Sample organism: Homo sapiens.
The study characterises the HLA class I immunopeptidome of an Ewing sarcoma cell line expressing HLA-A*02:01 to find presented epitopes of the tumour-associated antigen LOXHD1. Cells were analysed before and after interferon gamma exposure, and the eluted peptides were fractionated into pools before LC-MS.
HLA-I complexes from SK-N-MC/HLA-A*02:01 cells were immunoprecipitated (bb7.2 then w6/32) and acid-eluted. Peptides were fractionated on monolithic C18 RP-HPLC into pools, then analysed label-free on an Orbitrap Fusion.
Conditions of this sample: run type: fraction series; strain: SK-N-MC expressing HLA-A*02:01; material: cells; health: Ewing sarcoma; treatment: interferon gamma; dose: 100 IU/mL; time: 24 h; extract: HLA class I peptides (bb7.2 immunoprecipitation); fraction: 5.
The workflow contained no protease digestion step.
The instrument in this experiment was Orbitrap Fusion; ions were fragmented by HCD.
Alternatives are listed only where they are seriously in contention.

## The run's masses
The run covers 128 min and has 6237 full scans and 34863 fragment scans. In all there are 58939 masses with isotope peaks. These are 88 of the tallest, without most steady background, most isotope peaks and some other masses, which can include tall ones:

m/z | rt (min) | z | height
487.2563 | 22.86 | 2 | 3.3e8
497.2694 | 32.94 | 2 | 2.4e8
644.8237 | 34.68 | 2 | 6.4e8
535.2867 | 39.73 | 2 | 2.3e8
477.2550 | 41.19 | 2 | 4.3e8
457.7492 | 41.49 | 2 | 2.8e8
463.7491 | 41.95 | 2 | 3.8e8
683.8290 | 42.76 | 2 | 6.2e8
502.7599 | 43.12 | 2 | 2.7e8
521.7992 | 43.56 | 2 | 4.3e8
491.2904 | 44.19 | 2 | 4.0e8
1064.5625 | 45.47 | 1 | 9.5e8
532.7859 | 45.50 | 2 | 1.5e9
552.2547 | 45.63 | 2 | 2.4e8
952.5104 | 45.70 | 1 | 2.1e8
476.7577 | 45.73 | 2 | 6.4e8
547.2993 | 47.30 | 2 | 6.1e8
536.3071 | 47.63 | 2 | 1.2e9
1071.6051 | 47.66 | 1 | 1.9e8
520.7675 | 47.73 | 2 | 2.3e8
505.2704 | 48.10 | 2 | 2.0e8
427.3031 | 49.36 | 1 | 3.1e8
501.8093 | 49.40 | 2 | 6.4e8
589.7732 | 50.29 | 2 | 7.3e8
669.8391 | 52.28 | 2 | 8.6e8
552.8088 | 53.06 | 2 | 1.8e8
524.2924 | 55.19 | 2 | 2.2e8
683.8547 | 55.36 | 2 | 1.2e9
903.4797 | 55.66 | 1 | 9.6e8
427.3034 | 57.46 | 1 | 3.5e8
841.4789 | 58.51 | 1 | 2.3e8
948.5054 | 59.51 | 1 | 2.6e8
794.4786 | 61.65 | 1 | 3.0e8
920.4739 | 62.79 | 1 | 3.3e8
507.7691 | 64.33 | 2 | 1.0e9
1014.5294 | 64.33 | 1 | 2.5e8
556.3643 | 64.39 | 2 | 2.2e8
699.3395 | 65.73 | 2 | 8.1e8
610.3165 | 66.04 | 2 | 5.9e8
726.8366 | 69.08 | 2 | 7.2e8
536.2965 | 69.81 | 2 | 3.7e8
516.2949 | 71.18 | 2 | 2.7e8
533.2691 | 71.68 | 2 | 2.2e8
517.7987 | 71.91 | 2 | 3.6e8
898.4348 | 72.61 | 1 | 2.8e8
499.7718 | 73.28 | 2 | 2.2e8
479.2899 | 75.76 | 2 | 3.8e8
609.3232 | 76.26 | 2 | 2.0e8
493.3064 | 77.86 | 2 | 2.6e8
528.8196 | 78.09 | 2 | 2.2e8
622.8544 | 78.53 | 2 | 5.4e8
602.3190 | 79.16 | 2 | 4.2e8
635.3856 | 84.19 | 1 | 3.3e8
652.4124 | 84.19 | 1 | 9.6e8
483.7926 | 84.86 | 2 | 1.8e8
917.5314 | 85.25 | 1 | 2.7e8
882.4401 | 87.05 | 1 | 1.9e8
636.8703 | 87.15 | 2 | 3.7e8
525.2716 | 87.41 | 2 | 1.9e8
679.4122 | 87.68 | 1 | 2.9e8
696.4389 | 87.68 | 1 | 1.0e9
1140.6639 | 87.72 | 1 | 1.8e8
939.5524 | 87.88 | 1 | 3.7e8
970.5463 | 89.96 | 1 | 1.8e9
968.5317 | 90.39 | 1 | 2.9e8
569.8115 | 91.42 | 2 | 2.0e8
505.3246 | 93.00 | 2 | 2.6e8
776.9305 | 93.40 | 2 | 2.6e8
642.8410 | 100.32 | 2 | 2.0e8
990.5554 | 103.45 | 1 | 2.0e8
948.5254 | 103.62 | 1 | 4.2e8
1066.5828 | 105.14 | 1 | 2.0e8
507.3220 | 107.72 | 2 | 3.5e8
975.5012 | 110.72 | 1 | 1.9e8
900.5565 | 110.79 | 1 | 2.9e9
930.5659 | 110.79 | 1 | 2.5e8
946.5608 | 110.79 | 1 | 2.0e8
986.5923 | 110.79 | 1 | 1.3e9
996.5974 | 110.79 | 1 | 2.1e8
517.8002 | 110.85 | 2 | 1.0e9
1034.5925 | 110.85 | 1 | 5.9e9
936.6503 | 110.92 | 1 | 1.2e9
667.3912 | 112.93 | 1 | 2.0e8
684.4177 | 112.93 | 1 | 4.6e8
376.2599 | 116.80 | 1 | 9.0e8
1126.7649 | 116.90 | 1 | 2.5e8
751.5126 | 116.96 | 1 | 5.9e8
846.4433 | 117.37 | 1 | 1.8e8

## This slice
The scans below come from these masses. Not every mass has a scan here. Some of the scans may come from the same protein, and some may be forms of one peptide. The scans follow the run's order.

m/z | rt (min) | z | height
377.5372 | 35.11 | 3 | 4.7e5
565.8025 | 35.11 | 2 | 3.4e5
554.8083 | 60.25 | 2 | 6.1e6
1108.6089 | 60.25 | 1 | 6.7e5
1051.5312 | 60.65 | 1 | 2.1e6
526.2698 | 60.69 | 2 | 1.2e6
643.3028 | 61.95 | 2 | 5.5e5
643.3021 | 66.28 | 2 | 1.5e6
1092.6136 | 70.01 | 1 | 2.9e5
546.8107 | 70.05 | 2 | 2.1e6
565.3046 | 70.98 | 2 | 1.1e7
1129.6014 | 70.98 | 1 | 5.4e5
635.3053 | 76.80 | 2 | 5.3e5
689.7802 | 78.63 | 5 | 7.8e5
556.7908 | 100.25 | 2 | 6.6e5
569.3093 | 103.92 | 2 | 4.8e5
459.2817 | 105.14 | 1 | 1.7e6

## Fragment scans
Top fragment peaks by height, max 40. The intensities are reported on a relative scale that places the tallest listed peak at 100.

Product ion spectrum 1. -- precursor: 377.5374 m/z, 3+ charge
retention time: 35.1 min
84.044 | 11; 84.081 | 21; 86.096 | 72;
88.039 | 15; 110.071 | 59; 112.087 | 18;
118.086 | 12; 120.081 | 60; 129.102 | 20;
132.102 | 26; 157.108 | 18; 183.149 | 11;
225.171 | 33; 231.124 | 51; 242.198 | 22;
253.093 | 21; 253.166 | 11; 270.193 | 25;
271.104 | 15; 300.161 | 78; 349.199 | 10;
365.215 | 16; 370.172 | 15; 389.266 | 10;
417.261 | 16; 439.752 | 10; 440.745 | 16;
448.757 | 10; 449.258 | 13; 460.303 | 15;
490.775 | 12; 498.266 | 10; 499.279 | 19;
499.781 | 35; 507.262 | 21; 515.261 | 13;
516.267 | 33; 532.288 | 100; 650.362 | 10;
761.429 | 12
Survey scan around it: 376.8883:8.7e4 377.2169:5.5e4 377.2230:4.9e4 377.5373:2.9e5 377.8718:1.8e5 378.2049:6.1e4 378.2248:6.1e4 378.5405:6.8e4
Interpreted peaks: 118.086: y1, 370.172: y3, 498.266: y4, 300.161: y5++, 270.193: b2, 417.261: b3, 532.288: b4, 761.429: b6, 507.262: b8++, 253.166: b2-NH3, 515.261: b4-NH3, 440.745: b7-H2O++, 242.198: a2, 389.266: a3, 253.093: int HD, 84.081: K-NH3 immonium, 86.096: L/I immonium, 88.039: D immonium, 110.071: H immonium, 112.087: R-NH3 immonium, 120.081: F immonium
Shortlist:
#1 RLFDTKHDV: very strong
Protein: Receptor-interacting serine/threonine-protein kinase 4 (RIPK4, P57078)

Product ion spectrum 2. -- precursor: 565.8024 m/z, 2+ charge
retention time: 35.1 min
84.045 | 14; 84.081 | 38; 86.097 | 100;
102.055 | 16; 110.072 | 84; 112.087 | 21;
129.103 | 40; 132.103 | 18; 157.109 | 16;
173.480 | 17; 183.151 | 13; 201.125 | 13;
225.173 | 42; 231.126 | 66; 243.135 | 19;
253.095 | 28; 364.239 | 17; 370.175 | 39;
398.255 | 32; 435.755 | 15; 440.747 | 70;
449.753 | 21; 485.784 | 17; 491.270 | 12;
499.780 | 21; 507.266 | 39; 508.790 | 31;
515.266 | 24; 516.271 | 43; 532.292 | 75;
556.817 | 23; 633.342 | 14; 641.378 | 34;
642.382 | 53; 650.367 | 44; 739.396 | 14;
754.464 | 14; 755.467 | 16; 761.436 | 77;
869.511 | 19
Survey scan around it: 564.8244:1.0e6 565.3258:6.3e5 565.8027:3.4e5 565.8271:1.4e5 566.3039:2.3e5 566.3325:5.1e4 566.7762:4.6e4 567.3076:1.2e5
The same neutral mass as scan 1, at another charge and at about the same time. Recurring here: that scan's b4, b6, b8++ and y3.
Interpreted peaks: 370.175: y3, 532.292: b4, 633.342: b5, 761.436: b6, 449.753: b7++, 507.266: b8++, 515.266: b4-NH3, 440.747: b7-H2O++, 253.095: int HD, 84.081: K-NH3 immonium, 86.097: L/I immonium, 110.072: H immonium, 112.087: R-NH3 immonium
Shortlist:
#1 RLFDTKHDV: very strong
Protein: Receptor-interacting serine/threonine-protein kinase 4 (RIPK4, P57078)

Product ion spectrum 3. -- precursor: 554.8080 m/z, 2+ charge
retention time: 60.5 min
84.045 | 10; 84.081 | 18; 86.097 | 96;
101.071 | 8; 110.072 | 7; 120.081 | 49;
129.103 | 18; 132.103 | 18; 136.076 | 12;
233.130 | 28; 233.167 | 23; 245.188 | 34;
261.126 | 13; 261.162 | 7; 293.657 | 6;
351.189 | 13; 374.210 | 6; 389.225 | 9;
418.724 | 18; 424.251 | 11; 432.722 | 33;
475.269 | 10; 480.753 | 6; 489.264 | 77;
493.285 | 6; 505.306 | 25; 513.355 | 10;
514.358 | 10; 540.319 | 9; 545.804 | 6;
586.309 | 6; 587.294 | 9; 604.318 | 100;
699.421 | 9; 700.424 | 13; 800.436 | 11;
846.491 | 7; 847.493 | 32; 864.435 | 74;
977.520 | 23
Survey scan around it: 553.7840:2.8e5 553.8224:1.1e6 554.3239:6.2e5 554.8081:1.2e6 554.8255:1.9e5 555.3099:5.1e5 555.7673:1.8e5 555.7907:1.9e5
Interpreted peaks: 132.103: y1, 245.188: y2, 505.306: y4, 389.225: b3, 604.318: b5, 351.189: b6++, 864.435: b7, 432.722: b7++, 977.520: b8, 489.264: b8++, 540.319: b5-CH4SO, 586.309: b5-H2O, 587.294: b5-NH3, 293.657: b5-H2O++, 800.436: b7-CH4SO, 480.753: b8-NH3++, 545.804: parent-H2O++, 261.126: int M[Oxidation]L, 374.210: int PYL, 84.045: Q-NH3 immonium, 84.081: K-NH3 immonium, 86.097: L/I immonium, 101.071: Q immonium, 136.076: Y immonium
Shortlist:
#1 KM[Oxidation]LSQPYLL: very strong
Protein: Elongation factor Ts, mitochondrial (TSFM, P43897)

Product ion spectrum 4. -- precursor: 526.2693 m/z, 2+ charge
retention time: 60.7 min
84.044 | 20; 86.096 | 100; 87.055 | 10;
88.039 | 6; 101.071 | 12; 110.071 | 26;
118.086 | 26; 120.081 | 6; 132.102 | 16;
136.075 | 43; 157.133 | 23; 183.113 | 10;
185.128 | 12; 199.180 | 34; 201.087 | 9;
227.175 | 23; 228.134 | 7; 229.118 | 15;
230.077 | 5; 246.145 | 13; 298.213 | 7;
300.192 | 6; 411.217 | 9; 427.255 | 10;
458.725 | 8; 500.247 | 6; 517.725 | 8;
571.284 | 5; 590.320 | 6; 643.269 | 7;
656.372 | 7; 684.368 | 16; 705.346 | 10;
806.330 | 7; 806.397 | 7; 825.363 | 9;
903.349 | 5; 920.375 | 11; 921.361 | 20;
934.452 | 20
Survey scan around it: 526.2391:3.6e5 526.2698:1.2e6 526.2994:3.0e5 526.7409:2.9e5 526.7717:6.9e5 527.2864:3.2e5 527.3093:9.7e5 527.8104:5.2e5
Interpreted peaks: 118.086: y1, 246.145: y2, 825.363: y7, 227.175: b2, 298.213: b3, 427.255: b4, 590.320: b5, 705.346: b6, 806.397: b7, 934.452: b8, 228.134: y2-H2O, 229.118: y2-NH3, 199.180: a2, 157.133: int IA-CO, 185.128: int IA, 201.087: int AE, 84.044: E-H2O immonium, 86.096: L/I immonium, 88.039: D immonium, 101.071: Q immonium, 136.075: Y immonium
Shortlist:
#1 IIAEYDTQV: strong
#2 IIAEYESQV: very weak
Protein: SLIT-ROBO Rho GTPase-activating protein 2 (SRGAP2, O75044) (or a close relative)

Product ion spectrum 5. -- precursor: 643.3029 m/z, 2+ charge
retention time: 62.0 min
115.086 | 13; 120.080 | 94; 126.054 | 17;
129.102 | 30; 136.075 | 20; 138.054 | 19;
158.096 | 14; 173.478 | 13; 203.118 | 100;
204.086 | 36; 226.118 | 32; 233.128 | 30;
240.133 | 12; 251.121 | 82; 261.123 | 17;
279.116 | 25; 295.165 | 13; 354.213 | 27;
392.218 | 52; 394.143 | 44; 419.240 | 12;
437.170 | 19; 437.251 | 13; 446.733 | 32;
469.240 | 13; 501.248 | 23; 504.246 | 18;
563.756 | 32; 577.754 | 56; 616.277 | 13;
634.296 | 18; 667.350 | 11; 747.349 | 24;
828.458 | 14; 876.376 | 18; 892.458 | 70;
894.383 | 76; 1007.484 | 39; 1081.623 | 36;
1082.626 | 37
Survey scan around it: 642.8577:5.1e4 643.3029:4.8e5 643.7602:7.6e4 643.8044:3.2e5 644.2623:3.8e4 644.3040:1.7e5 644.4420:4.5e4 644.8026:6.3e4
Interpreted peaks: 295.165: y2, 392.218: y3, 667.350: y5, 892.458: y7, 446.733: y7++, 1007.484: y8, 504.246: y8++, 279.116: b2, 394.143: b3, 747.349: b6, 894.383: b7, 577.754: b9++, 828.458: y7-CH4SO, 876.376: b7-H2O, 251.121: a2, 634.296: parent-H2O++, 226.118: int PQ, 233.128: int PY-CO, 261.123: int PY, 354.213: int PQK, 469.240: int DPQK, 501.248: int PQKM[Oxidation], 120.080: F immonium, 136.075: Y immonium
Shortlist:
#1 FMDPQKM[Oxidation]PYL: very strong
Protein: Alpha-ketoglutarate-dependent dioxygenase FTO (FTO, Q9C0B1)

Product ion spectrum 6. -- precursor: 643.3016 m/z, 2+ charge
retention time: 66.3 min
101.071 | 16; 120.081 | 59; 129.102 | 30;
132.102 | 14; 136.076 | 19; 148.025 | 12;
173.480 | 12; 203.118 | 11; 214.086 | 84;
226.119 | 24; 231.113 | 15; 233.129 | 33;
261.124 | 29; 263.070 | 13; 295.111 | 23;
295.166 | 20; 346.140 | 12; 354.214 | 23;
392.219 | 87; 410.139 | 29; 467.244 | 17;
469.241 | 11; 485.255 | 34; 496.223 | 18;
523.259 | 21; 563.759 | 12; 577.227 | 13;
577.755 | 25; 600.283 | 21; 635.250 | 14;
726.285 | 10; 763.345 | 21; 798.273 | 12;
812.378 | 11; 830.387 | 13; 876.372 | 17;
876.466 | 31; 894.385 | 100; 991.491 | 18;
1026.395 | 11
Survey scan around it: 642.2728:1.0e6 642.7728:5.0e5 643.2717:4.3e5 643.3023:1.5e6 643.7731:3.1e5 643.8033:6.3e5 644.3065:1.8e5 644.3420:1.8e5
Same precursor as scan 5, but 4 min later. A modification may sit on another residue here, which would move the fragments between the two sites. Shared peaks include that scan's b7, b9++, y2 and y3.
Interpreted peaks: 132.102: y1, 295.166: y2, 392.219: y3, 523.259: y4, 876.466: y7, 991.491: y8, 295.111: b2, 410.139: b3, 635.250: b5, 763.345: b6, 894.385: b7, 496.223: b8++, 577.755: b9++, 231.113: b2-CH4SO, 346.140: b3-CH4SO, 830.387: b7-CH4SO, 876.372: b7-H2O, 226.119: int PQ, 233.129: int PY-CO, 261.124: int PY, 263.070: int M[Oxidation]D, 354.214: int PQK, 469.241: int DPQK, 485.255: int PQKM, 101.071: Q immonium, 120.081: F immonium, 136.076: Y immonium
Shortlist:
#1 FM[Oxidation]DPQKMPYL: very strong
Protein: Alpha-ketoglutarate-dependent dioxygenase FTO (FTO, Q9C0B1)

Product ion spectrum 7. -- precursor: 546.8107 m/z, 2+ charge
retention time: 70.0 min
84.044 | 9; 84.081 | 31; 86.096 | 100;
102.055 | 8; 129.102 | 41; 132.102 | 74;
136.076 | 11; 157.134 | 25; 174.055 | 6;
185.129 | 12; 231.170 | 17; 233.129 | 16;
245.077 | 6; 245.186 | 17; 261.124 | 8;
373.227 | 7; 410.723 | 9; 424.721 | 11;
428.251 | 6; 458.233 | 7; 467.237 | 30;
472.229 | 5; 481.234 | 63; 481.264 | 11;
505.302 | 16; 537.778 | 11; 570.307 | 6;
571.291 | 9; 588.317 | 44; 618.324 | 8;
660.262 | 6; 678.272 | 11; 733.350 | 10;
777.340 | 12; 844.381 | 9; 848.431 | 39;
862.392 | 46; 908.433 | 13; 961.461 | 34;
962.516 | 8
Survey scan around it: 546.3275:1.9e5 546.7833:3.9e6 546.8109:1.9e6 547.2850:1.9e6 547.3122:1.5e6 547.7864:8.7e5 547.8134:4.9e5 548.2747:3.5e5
Relative to scan 3, this peptide measures about 15.99 Da lighter. The peaks in common include that scan's y1, y2 and y4. Moved by the same mass, divided by the ion's charge: scan 3's b3 to 373.227, b5 to 588.317, b7 to 848.431, b7++ to 424.721, b8++ to 481.264.
Interpreted peaks: 132.102: y1, 245.186: y2, 505.302: y4, 373.227: b3, 588.317: b5, 848.431: b7, 424.721: b7++, 481.264: b8++, 570.307: b5-H2O, 571.291: b5-NH3, 233.129: int PY-CO, 261.124: int PY, 84.044: Q-NH3 immonium, 84.081: K-NH3 immonium, 86.096: L/I immonium, 136.076: Y immonium
Shortlist:
#1 KMLSQPYLL: very strong
Protein: Elongation factor Ts, mitochondrial (TSFM, P43897)

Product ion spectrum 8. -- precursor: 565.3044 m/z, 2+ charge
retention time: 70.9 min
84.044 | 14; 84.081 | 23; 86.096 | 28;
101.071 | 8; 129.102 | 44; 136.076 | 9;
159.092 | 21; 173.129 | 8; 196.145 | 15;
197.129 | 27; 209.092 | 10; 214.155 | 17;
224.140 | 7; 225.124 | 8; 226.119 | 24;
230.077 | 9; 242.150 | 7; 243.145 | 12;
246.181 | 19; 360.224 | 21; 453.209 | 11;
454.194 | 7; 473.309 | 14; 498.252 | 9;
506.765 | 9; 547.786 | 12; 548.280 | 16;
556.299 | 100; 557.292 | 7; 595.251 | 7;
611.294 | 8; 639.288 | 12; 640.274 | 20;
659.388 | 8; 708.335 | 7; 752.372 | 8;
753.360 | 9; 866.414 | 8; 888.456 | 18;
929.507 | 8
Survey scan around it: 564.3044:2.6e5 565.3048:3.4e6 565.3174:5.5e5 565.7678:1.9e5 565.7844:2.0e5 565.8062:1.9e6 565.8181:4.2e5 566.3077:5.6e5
Interpreted peaks: 246.181: y2, 360.224: y3, 473.309: y4, 659.388: y5, 888.456: y7, 242.150: b2, 506.765: b8++, 224.140: b2-H2O, 225.124: b2-NH3, 453.209: b4-H2O, 454.194: b4-NH3, 639.288: b5-H2O, 640.274: b5-NH3, 752.372: b6-H2O, 753.360: b6-NH3, 866.414: b7-H2O, 498.252: b8-NH3++, 101.071: a1, 214.155: a2, 556.299: parent-H2O++, 230.077: int DN, 243.145: int NK, 84.044: Q-NH3 immonium, 84.081: K-NH3 immonium, 86.096: L/I immonium, 159.092: W immonium
Shortlist:
#1 QLDNWLNKV: very strong
Protein: AF4/FMR2 family member 4 (AFF4, Q9UHB7)

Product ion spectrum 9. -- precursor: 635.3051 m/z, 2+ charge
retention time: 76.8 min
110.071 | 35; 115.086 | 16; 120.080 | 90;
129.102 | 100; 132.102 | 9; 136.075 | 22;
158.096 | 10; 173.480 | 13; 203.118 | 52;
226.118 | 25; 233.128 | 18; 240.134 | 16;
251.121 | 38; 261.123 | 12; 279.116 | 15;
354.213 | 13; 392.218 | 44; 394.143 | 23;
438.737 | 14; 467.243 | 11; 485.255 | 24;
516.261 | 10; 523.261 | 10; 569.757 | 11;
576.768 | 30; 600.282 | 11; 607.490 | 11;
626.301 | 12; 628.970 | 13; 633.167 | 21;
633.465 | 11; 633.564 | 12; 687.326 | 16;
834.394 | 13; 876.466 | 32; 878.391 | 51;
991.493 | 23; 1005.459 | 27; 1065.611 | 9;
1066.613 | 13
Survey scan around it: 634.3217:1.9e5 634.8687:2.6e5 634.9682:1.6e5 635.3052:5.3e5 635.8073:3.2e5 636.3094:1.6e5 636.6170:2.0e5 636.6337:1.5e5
Against scan 6, the neutral mass is about 15.99 Da lighter. Shared peaks include scan 6's y1, y3, y4, y7 and y8. Moved by the same mass, divided by the ion's charge: that scan's b2 to 279.116, b3 to 394.143, b7 to 878.391, b9++ to 569.757.
Interpreted peaks: 132.102: y1, 392.218: y3, 523.261: y4, 876.466: y7, 438.737: y7++, 991.493: y8, 279.116: b2, 394.143: b3, 878.391: b7, 569.757: b9++, 251.121: a2, 626.301: parent-H2O++, 226.118: int PQ, 233.128: int PY-CO, 261.123: int PY, 354.213: int PQK, 485.255: int PQKM, 120.080: F immonium, 136.075: Y immonium
Shortlist:
#1 FMDPQKMPYL: very strong
Protein: Alpha-ketoglutarate-dependent dioxygenase FTO (FTO, Q9C0B1)

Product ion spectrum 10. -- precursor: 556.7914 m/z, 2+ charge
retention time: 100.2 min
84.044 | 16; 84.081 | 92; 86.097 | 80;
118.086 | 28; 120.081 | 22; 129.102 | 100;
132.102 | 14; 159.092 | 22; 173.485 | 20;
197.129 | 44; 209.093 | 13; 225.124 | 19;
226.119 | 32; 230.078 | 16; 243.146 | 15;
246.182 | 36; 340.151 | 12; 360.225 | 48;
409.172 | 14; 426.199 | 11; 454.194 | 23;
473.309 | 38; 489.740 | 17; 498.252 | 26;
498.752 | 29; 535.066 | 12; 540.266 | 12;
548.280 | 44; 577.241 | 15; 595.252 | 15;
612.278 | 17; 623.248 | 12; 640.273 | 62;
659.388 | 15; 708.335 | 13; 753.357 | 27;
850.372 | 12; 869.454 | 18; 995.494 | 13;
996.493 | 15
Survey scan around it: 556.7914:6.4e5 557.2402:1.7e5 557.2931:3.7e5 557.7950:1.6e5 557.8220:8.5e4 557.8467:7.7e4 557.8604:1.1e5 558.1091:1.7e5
Against scan 8, the neutral mass is about 17.03 Da lighter. The peaks in common include that scan's y2, y3, y4 and y5. Moved by the same mass, divided by the ion's charge: that scan's b2 to 225.124, b8++ to 498.252.
Interpreted peaks: 118.086: y1, 246.182: y2, 360.225: y3, 473.309: y4, 659.388: y5, 225.124: b2, 340.151: b3, 454.194: b4, 640.273: b5, 753.357: b6, 995.494: b8, 498.252: b8++, 623.248: b5-NH3, 850.372: b7-NH3, 489.740: b8-NH3++, 84.044: a1, 197.129: a2, 426.199: a4, 612.278: a5, 548.280: parent-NH3++, 230.078: int DN, 243.146: int NK, 84.081: K-NH3 immonium, 86.097: L/I immonium, 159.092: W immonium, 498.752: b8++ iso1, 996.493: b8 iso1
Shortlist:
#1 [Gln->pyro-Glu]-QLDNWLNKV: very strong
Protein: AF4/FMR2 family member 4 (AFF4, Q9UHB7)

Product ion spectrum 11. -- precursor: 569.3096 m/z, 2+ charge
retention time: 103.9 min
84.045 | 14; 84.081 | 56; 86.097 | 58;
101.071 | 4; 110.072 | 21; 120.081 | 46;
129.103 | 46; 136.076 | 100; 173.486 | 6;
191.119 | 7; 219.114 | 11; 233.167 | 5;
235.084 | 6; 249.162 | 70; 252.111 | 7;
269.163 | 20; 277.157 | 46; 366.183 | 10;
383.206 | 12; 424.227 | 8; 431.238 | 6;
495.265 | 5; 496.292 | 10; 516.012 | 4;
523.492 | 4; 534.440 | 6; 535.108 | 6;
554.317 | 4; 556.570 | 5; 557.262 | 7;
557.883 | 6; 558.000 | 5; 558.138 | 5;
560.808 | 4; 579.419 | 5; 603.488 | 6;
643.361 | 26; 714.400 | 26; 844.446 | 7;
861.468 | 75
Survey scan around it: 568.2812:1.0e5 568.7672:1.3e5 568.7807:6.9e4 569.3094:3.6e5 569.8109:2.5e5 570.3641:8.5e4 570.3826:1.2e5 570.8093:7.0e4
Interpreted peaks: 269.163: y2, 383.206: y3, 496.292: y4, 643.361: y5, 714.400: y6, 861.468: y7, 431.238: y7++, 277.157: b2, 424.227: b3, 495.265: b4, 366.183: y3-NH3, 844.446: y7-NH3, 249.162: a2, 191.119: int FA-CO, 219.114: int FA, 252.111: int NH, 86.097: L/I immonium, 110.072: H immonium, 120.081: F immonium, 136.076: Y immonium
Shortlist:
#1 YLFAFLNHL: very strong
Protein: SLIT-ROBO Rho GTPase-activating protein 2 (SRGAP2, O75044) (or a close relative)

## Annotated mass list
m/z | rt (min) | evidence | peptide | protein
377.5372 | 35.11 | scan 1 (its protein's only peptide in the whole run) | RLFDTKHDV | RIPK4 (rests on one peptide)
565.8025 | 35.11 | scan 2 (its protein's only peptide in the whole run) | RLFDTKHDV | RIPK4 (rests on one peptide)
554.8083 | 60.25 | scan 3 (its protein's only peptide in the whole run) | KM[Oxidation]LSQPYLL | TSFM (rests on one peptide)
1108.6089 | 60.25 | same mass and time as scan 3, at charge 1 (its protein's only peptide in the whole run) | KM[Oxidation]LSQPYLL | TSFM (rests on one peptide)
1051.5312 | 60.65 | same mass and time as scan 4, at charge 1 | IIAEYDTQV | SRGAP2 (or a close relative)
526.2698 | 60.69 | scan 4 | IIAEYDTQV | SRGAP2 (or a close relative)
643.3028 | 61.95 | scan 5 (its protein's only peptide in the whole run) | FMDPQKM[Oxidation]PYL | FTO (rests on one peptide)
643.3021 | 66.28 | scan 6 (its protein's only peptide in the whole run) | FM[Oxidation]DPQKMPYL | FTO (rests on one peptide)
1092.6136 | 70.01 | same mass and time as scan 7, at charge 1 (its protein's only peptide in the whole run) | KMLSQPYLL | TSFM (rests on one peptide)
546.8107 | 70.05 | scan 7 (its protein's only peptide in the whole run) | KMLSQPYLL | TSFM (rests on one peptide)
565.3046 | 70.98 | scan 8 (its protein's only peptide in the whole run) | QLDNWLNKV | AFF4 (rests on one peptide)
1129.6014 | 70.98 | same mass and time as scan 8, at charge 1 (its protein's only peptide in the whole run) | QLDNWLNKV | AFF4 (rests on one peptide)
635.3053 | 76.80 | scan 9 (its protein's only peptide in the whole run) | FMDPQKMPYL | FTO (rests on one peptide)
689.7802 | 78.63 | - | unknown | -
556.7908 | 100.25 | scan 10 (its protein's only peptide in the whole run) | [Gln->pyro-Glu]-QLDNWLNKV | AFF4 (rests on one peptide)
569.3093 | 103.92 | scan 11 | YLFAFLNHL | SRGAP2 (or a close relative)
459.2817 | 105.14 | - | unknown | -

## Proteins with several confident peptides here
- Scans 4 and 11: 2 peptides of SLIT-ROBO Rho GTPase-activating protein 2 (SRGAP2, O75044). These scans cover residues 13-21 and 618-626 of its 1071 residues. Each could also come from a close relative.